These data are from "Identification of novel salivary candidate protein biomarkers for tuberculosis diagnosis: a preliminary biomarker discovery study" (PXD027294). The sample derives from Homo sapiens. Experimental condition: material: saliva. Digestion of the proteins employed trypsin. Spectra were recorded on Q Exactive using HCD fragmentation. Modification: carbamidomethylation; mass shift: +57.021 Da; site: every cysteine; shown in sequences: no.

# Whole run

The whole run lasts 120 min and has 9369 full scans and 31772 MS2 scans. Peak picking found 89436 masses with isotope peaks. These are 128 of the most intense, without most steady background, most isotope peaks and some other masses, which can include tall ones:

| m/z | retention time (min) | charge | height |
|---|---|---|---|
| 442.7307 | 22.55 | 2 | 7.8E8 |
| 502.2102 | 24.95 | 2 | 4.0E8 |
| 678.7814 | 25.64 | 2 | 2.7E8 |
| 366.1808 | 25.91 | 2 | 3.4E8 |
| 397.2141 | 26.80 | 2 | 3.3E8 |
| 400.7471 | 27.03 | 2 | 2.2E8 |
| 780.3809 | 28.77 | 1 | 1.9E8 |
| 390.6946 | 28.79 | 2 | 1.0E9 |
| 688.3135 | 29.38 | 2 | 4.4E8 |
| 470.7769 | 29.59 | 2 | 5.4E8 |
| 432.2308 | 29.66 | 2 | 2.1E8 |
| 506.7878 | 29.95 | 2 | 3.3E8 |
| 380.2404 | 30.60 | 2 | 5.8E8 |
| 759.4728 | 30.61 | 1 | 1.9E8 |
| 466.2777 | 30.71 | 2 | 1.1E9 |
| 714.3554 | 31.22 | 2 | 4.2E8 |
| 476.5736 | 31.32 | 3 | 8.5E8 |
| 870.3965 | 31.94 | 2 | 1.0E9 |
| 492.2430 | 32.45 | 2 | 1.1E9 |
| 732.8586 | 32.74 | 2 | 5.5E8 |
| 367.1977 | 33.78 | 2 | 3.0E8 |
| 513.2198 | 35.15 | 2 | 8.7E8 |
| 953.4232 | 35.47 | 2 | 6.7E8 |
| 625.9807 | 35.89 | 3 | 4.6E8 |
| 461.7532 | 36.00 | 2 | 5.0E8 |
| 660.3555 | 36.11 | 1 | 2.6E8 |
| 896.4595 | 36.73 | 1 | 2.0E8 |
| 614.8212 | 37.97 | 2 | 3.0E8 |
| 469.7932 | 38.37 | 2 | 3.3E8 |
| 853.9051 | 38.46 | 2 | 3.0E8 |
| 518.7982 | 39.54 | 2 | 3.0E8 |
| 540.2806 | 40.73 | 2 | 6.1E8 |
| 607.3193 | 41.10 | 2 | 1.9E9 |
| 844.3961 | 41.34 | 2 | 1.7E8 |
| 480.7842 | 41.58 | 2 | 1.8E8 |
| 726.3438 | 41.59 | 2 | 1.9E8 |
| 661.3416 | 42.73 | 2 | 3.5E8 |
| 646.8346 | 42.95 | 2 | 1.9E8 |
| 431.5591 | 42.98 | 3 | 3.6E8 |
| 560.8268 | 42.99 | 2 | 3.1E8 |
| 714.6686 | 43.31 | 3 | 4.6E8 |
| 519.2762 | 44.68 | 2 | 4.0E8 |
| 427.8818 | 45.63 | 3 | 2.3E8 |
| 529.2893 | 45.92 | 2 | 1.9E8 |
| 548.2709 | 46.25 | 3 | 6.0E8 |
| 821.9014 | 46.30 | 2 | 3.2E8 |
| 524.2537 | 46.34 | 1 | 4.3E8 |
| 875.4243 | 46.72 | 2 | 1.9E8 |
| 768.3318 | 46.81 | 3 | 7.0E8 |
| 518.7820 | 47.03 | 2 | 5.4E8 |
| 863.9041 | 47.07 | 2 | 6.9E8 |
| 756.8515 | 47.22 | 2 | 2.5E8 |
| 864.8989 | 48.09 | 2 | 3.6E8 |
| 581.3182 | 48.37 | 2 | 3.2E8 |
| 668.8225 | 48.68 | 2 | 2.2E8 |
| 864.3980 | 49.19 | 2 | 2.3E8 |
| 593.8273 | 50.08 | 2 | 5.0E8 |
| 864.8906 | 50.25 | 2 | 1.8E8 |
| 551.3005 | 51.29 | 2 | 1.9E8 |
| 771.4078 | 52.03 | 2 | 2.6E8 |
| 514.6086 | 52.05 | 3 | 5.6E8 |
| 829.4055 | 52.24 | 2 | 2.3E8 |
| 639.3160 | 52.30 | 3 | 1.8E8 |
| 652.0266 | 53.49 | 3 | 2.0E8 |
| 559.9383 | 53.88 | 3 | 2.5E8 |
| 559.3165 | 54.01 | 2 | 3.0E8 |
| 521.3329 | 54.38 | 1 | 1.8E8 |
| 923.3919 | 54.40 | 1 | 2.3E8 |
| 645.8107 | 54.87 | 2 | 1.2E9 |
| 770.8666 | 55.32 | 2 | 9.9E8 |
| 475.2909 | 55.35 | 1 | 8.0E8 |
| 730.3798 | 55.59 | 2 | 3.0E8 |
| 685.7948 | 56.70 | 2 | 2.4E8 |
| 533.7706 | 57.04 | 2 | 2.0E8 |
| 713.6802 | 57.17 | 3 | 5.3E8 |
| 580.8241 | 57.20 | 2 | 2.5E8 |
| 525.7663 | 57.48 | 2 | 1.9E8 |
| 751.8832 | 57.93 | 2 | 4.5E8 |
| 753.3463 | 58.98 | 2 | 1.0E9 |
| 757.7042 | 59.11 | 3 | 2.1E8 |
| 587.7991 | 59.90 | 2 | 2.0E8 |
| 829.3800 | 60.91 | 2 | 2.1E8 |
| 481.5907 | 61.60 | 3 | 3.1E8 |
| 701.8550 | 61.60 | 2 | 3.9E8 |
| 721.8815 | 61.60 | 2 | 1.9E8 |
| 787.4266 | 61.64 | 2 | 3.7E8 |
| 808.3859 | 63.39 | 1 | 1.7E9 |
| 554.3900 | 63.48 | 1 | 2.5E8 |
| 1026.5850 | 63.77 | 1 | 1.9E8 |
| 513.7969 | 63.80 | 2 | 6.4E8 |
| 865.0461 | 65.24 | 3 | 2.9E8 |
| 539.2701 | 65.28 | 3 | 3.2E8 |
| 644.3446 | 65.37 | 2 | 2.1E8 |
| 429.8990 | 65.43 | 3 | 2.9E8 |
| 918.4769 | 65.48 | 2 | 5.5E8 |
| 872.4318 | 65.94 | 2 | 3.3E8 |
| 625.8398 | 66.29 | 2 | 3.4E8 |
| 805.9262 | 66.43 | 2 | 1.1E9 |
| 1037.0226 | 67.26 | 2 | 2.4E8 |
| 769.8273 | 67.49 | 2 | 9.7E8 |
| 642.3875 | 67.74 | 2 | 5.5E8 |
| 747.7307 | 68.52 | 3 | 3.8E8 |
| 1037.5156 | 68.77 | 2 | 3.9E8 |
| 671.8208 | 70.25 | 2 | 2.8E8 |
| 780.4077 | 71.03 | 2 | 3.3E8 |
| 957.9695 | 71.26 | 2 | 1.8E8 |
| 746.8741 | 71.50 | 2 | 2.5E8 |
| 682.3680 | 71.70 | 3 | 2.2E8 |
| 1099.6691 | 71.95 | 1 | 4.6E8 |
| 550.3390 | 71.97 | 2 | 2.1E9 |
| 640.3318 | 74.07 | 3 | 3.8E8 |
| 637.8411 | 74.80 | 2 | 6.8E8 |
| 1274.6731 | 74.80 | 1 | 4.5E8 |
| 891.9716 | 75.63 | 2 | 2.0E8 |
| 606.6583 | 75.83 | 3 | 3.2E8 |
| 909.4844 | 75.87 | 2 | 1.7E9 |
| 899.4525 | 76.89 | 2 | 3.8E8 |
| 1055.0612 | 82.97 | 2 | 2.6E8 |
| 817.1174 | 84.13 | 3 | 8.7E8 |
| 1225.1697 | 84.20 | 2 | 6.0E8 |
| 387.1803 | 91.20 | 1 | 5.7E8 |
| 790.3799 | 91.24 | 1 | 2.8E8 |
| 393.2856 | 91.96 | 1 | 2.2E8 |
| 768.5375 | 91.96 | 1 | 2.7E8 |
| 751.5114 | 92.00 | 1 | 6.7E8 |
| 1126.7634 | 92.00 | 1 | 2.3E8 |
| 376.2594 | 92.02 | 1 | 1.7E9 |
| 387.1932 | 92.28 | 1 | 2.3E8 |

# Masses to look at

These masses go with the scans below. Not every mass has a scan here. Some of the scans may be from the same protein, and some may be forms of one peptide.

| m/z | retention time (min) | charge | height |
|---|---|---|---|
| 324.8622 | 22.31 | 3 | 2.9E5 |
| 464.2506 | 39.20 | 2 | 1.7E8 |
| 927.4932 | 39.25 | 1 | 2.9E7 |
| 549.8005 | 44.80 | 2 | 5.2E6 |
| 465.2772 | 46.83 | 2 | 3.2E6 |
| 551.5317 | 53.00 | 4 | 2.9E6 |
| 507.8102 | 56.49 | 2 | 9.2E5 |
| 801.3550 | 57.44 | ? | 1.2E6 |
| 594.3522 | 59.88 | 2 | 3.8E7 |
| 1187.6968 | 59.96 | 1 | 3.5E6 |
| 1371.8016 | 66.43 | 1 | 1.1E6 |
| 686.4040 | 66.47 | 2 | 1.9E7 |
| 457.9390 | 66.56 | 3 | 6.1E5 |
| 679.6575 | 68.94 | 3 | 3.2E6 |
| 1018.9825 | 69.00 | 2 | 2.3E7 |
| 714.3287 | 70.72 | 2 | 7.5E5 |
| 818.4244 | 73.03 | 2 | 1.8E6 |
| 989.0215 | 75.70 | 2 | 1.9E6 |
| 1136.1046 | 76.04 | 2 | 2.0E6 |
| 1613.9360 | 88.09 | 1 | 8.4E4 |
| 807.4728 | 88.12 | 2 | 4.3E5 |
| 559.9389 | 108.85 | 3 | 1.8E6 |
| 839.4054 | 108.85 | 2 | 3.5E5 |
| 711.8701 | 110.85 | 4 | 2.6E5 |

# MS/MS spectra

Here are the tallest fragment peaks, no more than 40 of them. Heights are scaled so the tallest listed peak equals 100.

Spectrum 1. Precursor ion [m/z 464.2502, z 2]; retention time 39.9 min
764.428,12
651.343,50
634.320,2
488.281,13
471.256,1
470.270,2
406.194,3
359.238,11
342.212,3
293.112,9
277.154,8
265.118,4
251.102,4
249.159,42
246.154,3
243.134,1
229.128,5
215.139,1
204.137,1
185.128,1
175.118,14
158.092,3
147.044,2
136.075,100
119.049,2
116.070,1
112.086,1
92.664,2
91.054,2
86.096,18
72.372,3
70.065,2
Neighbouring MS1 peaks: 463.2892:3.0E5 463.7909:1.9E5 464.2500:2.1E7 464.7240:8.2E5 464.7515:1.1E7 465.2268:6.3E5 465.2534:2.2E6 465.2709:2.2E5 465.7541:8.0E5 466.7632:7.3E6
Peptide call: YLYEIAR
Est. probability: 99%
Marked peaks:
86.096  imm(L/I)
112.086  imm(R-17)
136.075  imm(Y)
158.092  y1-17
175.118  y1
185.128  internal-IA
215.139  internal-EI-28
229.128  y2-17
243.134  internal-EI
246.154  y2
249.159  a2
265.118  internal-YE-28
277.154  b2
293.112  internal-YE
342.212  y3-17
359.238  y3
406.194  internal-LYE
470.270  y4-18
471.256  y4-17
488.281  y4
634.320  y5-17
651.343  y5
764.428  y6

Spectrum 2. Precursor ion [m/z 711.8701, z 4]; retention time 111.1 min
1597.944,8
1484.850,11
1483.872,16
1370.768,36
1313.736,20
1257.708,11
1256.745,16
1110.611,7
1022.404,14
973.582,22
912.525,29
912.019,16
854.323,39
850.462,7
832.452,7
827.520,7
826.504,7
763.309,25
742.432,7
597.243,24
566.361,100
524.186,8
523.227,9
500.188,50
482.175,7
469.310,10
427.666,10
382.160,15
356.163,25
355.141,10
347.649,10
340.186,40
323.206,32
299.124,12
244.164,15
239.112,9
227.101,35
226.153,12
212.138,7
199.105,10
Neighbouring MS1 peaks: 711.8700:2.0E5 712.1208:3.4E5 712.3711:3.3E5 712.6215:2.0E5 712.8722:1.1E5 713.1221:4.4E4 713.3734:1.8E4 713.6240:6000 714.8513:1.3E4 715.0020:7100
Peptide call: THTCPPCPAPELLGGPSVFLFPPKPK
Est. probability: 98%
Marked peaks:
199.105  internal-PE-28
226.153  y2-18
227.101  internal-PE
239.112  b2
244.164  y2
299.124  b5^2
323.206  internal-PPK
340.186  internal-PEL
347.649  b6^2
355.141  internal-CPP
427.666  b7^2
469.310  y4
482.175  b4-18
500.188  b4
523.227  internal-PPCPA
566.361  y5
597.243  b5
742.432  y14^2
826.504  y7
854.323  b7
912.019  y17^2
912.525  y17^2 iso1
973.582  y8
1022.404  b9
1256.745  y11
1370.768  y13
1483.872  y14

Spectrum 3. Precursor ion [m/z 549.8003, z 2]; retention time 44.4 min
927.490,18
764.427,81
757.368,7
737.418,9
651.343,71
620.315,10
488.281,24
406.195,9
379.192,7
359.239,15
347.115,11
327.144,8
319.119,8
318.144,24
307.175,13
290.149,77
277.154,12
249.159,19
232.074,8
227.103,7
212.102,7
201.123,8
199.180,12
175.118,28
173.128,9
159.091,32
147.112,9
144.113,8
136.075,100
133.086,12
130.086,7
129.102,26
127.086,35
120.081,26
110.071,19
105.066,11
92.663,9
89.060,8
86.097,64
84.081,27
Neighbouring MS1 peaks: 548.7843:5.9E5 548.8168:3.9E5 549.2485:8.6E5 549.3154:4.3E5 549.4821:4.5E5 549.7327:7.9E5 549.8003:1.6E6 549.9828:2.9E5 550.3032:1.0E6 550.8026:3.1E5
Against scan 1, this peptide measures about 171.10 Da heavier. The peaks in common include scan 1's y1, y3, y4, y5 and y6.
Peptide call: K(carb)YLYEIAR
Est. probability: 85%
Competing matches: (carb)-KYLYEIAR (5%)
Localization is not certain.
Marked peaks (top candidate):
86.097  imm(L/I)
136.075  imm(Y)
144.113  a1
175.118  y1
249.159  internal-YL-28
277.154  internal-YL
307.175  a2
318.144  b2-17
359.239  y3
406.195  internal-LYE
488.281  y4
651.343  y5
764.427  y6
927.490  y7

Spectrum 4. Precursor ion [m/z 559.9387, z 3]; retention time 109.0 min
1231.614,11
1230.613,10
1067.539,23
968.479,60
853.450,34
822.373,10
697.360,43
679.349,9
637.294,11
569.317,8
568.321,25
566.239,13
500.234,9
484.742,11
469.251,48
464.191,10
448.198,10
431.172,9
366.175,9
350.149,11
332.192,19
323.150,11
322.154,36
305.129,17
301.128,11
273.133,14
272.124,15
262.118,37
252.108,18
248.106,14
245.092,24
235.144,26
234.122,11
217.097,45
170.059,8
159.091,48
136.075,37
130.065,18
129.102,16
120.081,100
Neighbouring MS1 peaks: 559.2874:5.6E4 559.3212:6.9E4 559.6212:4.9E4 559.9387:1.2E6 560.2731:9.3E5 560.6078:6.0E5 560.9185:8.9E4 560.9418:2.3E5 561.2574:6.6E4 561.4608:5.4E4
Peptide call: FNWYVDGVEVHNAK
Est. probability: 99%
Marked peaks:
120.081  imm(F)
129.102  y1-18
136.075  imm(Y)
159.091  imm(W)
234.122  a2
245.092  b2-17
252.108  internal-HN
262.118  b2
272.124  internal-VDG
273.133  internal-NW-28
301.128  internal-NW
322.154  internal-WY-28
332.192  y3
350.149  internal-WY
366.175  internal-EVH
431.172  b3-17
448.198  b3
464.191  internal-NWY
469.251  y4
484.742  y9^2
568.321  y5
679.349  y6-18
697.360  y6
853.450  y8
968.479  y9
1067.539  y10
1230.613  y11
1231.614  y11 iso1

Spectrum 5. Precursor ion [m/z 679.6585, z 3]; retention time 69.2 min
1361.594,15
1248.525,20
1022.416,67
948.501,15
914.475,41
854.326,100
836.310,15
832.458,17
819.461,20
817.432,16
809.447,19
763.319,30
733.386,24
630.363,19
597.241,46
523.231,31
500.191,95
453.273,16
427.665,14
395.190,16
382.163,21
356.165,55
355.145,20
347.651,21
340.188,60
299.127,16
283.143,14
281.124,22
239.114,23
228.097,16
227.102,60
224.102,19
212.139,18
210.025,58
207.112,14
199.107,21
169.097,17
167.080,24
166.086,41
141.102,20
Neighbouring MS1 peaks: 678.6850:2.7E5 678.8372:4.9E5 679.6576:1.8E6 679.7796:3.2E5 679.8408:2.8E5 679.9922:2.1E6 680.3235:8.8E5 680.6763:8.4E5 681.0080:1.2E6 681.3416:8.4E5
Against scan 2, the neutral mass is about 807.50 Da lighter. Shared peaks include scan 2's b2, b4, b5, b5^2, b6^2, b7, b7^2 and b9. Moved by the same mass: that scan's y8 to 166.086 (y1 here).
Peptide call: THTCPPCPAPELLGGPSVF
Est. probability: 99%
Marked peaks:
166.086  y1
239.114  b2
299.127  b5^2
340.188  internal-PEL
347.651  b6^2
355.145  internal-CPP
395.190  internal-PAPE
427.665  b7^2
500.191  b4
523.231  internal-PPCPA
597.241  b5
836.310  b7-18
854.326  b7
1022.416  b9
1361.594  b12

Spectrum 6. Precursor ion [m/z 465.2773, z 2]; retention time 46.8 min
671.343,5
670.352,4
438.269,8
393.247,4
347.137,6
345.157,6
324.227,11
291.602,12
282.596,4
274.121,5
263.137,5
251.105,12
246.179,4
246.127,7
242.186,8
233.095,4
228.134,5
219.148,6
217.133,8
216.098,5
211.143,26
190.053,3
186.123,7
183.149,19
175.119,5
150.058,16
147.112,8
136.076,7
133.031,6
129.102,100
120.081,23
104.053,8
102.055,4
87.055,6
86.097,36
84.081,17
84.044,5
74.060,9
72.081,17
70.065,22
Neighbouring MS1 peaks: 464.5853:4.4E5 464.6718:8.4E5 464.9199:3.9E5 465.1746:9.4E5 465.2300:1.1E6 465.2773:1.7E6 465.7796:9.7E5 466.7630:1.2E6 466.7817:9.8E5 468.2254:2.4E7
Peptide call: LKPLLNTM
Est. probability: 45%
Marked peaks:
70.065  imm(P)
74.060  imm(T)
84.081  imm(K-17)
86.097  imm(L/I)
87.055  imm(N)
104.053  imm(M)
150.058  y1
233.095  y2-18
242.186  b2
251.105  y2
324.227  internal-PLL
347.137  y3-18
438.269  internal-PLLN
670.352  y6-18
671.343  y6-17

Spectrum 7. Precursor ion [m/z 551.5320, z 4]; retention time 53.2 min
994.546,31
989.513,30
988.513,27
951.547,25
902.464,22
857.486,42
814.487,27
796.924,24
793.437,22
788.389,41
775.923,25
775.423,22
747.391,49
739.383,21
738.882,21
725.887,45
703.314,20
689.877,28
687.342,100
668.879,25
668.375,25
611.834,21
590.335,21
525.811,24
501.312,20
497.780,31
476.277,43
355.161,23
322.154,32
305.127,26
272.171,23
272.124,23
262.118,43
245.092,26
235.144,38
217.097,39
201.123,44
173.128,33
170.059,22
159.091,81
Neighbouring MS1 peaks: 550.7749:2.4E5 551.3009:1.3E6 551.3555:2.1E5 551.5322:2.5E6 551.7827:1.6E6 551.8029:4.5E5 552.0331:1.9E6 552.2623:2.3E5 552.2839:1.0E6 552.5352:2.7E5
Peptide call: none found

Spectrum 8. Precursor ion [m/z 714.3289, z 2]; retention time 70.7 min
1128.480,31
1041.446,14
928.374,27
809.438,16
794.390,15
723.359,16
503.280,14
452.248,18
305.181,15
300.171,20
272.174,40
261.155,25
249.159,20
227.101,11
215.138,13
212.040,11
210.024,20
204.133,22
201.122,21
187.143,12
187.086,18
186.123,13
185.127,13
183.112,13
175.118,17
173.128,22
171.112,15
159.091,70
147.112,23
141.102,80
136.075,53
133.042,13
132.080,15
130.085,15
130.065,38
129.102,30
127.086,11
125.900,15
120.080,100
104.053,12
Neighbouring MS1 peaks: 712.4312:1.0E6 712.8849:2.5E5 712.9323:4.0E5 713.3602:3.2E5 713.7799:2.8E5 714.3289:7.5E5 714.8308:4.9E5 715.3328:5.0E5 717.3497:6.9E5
Peptide call: IWSIDMDDFTGK
Est. probability: 99%
Marked peaks:
104.053  imm(M)
120.080  imm(F)
129.102  y1-18
130.085  y1-17
147.112  y1
159.091  imm(W)
173.128  internal-SI-28
183.112  internal-SI-18
186.123  y2-18
201.122  internal-SI
204.133  y2
272.174  a2
300.171  b2
305.181  y3
452.248  y4
928.374  y8
1041.446  y9
1128.480  y10

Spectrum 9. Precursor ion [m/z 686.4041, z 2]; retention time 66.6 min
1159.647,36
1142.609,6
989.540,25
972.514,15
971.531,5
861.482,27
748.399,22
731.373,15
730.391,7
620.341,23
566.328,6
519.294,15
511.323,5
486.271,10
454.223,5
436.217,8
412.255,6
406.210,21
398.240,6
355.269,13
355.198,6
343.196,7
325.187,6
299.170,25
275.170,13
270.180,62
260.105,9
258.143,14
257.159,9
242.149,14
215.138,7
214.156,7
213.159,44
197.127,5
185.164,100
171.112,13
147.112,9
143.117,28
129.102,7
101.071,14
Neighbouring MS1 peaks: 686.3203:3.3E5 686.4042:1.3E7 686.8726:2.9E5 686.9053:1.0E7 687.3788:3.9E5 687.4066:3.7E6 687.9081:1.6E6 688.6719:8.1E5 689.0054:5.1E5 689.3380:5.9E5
Peptide call: LVGIQIQTLMQK
Est. probability: 99%
Marked peaks:
101.071  imm(Q)
129.102  y1-18
143.117  internal-GI-28
147.112  y1
171.112  internal-GI
185.164  a2
197.127  internal-TL-18
213.159  b2
214.156  internal-IQ-28
215.138  internal-TL
242.149  internal-IQ
257.159  y2-18
258.143  y2-17
260.105  internal-MQ
270.180  b3
275.170  y2
299.170  internal-GIQ
325.187  internal-IQT-18
343.196  internal-IQT
398.240  internal-VGIQ
406.210  y3
412.255  internal-GIQI
486.271  y8-18^2
511.323  b5
519.294  y4
620.341  y5
730.391  y6-18
731.373  y6-17
748.399  y6
861.482  y7
971.531  y8-18
972.514  y8-17
989.540  y8
1142.609  y10-17
1159.647  y10

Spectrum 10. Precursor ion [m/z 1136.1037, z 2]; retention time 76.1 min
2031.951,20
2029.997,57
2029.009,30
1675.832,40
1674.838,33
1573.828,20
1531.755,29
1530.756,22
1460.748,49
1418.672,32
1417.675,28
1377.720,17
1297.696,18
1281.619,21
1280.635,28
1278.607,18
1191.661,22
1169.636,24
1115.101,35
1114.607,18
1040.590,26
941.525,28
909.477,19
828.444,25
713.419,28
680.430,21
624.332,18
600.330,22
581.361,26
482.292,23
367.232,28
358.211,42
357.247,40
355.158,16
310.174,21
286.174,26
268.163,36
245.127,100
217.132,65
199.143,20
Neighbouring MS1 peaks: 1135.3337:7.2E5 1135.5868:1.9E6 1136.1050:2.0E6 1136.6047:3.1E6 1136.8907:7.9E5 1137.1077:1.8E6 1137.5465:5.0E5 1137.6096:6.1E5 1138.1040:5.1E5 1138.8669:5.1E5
Peptide call: no confident match

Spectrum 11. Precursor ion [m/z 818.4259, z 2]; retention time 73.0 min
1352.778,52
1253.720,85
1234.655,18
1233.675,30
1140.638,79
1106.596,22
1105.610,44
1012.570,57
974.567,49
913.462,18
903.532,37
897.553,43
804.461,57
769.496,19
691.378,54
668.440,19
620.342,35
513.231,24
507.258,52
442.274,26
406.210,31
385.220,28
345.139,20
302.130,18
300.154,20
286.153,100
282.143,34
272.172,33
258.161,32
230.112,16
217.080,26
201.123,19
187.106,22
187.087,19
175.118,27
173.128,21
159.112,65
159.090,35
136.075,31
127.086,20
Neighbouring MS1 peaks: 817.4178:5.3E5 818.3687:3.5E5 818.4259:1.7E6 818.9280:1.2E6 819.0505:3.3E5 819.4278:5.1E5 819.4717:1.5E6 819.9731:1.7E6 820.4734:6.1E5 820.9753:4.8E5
Peptide call: SVDTGAMAVLALTCVK
Est. probability: 99%
Marked peaks:
159.112  a2
187.106  b2
230.112  internal-TGA
302.130  b3
345.139  internal-DTGA
406.210  y3
507.258  y4
513.231  b6-18
620.342  y5
691.378  y6
804.461  y7
903.532  y8
974.567  y9
1105.610  y10
1233.675  y12

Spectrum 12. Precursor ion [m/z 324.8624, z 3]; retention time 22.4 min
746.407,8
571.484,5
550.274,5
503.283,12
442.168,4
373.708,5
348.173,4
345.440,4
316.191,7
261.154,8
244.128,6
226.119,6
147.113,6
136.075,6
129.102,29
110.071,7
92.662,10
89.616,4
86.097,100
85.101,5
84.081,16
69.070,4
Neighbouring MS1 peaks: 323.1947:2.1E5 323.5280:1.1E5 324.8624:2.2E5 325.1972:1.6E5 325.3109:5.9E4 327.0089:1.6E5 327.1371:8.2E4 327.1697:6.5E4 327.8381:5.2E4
Peptide call: LIDKLENK
Est. probability: 99%
Marked peaks:
84.081  imm(K-17)
86.097  imm(L/I)
129.102  y1-18
147.113  y1
244.128  y2-17
261.154  y2
316.191  y5^2
373.708  y6^2
503.283  y4
746.407  y6

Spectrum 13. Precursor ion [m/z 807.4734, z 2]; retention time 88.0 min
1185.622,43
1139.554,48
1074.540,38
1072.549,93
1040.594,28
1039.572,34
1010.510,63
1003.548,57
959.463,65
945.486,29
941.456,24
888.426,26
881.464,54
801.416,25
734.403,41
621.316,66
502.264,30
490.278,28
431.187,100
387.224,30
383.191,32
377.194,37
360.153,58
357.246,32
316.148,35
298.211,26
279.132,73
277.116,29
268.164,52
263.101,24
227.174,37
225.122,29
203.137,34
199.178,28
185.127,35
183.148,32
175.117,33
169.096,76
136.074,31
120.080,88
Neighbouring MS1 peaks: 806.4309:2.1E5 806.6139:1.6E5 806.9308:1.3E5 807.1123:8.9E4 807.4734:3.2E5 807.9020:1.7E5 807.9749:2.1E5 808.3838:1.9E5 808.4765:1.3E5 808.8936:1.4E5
Peptide call: LSDVSSGELALIILAL
Est. probability: 90%
Marked peaks:
185.127  y2-18
203.137  y2
298.211  y3-18
316.148  b3
888.426  b9
941.456  b10-18
959.463  b10
1072.549  b11
1185.622  b12

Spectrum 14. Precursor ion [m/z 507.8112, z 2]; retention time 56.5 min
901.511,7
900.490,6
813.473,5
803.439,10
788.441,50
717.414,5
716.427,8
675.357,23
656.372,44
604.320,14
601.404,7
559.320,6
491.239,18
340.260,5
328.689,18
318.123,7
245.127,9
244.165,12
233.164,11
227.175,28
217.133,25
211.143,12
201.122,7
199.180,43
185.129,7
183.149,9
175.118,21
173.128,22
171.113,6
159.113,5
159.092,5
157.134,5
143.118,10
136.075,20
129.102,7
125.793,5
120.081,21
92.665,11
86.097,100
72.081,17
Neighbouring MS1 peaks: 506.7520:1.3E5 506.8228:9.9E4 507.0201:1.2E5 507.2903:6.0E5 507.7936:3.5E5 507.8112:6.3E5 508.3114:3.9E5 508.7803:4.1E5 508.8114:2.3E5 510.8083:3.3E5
Peptide call: IILALGVCR
Est. probability: 99%
Marked peaks:
72.081  imm(V)
86.097  imm(L/I)
143.118  internal-LG-28
157.134  internal-LA-28
171.113  internal-LG
175.118  y1
185.129  internal-LA
199.180  a2
227.175  b2
318.123  y2-17
340.260  b3
491.239  y4
604.320  y5
675.357  y6
788.441  y7

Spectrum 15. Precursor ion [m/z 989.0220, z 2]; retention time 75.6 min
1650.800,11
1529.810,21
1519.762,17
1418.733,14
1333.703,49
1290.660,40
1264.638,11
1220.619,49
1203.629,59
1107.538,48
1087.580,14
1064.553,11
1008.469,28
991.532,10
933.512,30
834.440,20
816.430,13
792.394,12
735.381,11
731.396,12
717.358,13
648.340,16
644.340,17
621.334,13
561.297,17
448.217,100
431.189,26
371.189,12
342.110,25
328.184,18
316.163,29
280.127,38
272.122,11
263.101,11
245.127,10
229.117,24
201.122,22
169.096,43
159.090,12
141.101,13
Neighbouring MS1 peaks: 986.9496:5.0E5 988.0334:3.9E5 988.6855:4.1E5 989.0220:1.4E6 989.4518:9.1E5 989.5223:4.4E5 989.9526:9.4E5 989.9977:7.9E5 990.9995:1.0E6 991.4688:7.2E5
Peptide call: HIADLAGNSEVILPVPAFN
Est. probability: 90%
Marked peaks:
141.101  internal-PA-28
169.096  internal-PA
201.122  internal-DL-28
229.117  internal-DL
263.101  y2-17
280.127  y2
316.163  internal-PAF
371.189  internal-ADLA
431.189  y4-17
448.217  y4
621.334  b6
644.340  y6
792.394  b8
1008.469  b10
1107.538  b11
1220.619  b12
1333.703  b13
1529.810  b15

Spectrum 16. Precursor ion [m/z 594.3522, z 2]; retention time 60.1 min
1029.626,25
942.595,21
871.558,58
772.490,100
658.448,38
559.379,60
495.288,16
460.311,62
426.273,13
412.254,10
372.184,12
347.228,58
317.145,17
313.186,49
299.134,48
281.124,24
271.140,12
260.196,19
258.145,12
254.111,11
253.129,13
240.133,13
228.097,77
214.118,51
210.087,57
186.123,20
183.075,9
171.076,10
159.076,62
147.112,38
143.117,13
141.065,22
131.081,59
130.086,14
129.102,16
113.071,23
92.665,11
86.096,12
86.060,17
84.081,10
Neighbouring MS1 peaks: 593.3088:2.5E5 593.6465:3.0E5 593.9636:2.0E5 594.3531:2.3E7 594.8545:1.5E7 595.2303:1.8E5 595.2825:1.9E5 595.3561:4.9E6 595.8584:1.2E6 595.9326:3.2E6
Peptide call: GTSAVNVVLSLK
Est. probability: 99%
Marked peaks:
84.081  imm(K-17)
86.096  imm(L/I)
129.102  y1-18
130.086  y1-17
131.081  a2
141.065  b2-18
147.112  y1
159.076  b2
186.123  internal-VN-28
214.118  internal-VN
228.097  b3-18
240.133  internal-SAV-18
258.145  internal-SAV
260.196  y2
299.134  b4-18
313.186  internal-VNV
317.145  b4
347.228  y3
372.184  internal-SAVN
412.254  internal-VNVV
426.273  internal-NVVL
460.311  y4
559.379  y5
658.448  y6
772.490  y7
871.558  y8
942.595  y9
1029.626  y10

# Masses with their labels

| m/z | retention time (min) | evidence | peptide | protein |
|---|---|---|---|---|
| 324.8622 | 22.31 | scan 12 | LIDKLENK | TCN1 |
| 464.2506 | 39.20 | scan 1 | YLYEIAR | ALB |
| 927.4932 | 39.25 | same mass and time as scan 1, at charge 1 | YLYEIAR | ALB |
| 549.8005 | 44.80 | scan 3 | K(carb)YLYEIAR (site uncertain) | ALB |
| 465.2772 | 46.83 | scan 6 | LKPLLNTM (only a guess) | TCN1, if the peptide is right |
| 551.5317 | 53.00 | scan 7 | unknown | - |
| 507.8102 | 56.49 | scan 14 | IILALGVCR | TCN1 |
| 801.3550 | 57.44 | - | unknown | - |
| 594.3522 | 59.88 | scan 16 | GTSAVNVVLSLK | TCN1 |
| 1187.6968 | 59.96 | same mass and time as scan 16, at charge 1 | GTSAVNVVLSLK | TCN1 |
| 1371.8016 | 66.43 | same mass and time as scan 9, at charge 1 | LVGIQIQTLMQK | TCN1 |
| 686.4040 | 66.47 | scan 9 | LVGIQIQTLMQK | TCN1 |
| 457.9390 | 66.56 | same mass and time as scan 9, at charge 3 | LVGIQIQTLMQK | TCN1 |
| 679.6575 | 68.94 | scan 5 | THTCPPCPAPELLGGPSVF | Immunoglobulin gamma-1 heavy chain (P0DOX5) (or a close relative) |
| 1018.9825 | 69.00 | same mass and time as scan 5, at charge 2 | THTCPPCPAPELLGGPSVF | Immunoglobulin gamma-1 heavy chain (P0DOX5) (or a close relative) |
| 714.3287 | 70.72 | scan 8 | IWSIDMDDFTGK | CHI3L2 |
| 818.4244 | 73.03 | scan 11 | SVDTGAMAVLALTCVK | TCN1 |
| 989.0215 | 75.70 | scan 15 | HIADLAGNSEVILPVPAFN | ENO1 |
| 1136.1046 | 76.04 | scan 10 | unknown | - |
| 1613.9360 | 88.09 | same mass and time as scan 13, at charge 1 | LSDVSSGELALIILAL | TCN1 |
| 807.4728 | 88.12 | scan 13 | LSDVSSGELALIILAL | TCN1 |
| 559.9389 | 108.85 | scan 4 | FNWYVDGVEVHNAK | Immunoglobulin gamma-1 heavy chain (P0DOX5) (or a close relative) |
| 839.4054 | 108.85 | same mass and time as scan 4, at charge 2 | FNWYVDGVEVHNAK | Immunoglobulin gamma-1 heavy chain (P0DOX5) (or a close relative) |
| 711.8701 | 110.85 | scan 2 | THTCPPCPAPELLGGPSVFLFPPKPK | Immunoglobulin gamma-1 heavy chain (P0DOX5) (or a close relative) |

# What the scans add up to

- Scans 1 and 3: 2 peptides of Albumin (ALB, P02768). These scans cover residues 161-168 of its 609 residues.
- Scans 2, 4 and 5: 3 peptides of Immunoglobulin gamma-1 heavy chain (P0DOX5). These scans cover residues 225-250 and 277-290 of its 449 residues. Each could also come from a close relative.
- Scans 9, 11, 12, 13, 14 and 16: 6 peptides of Transcobalamin-1 (TCN1, P20061). These scans cover residues 51-74, 87-106, 118-125 and 184-199 of its 433 residues. Scan 6 may belong here too.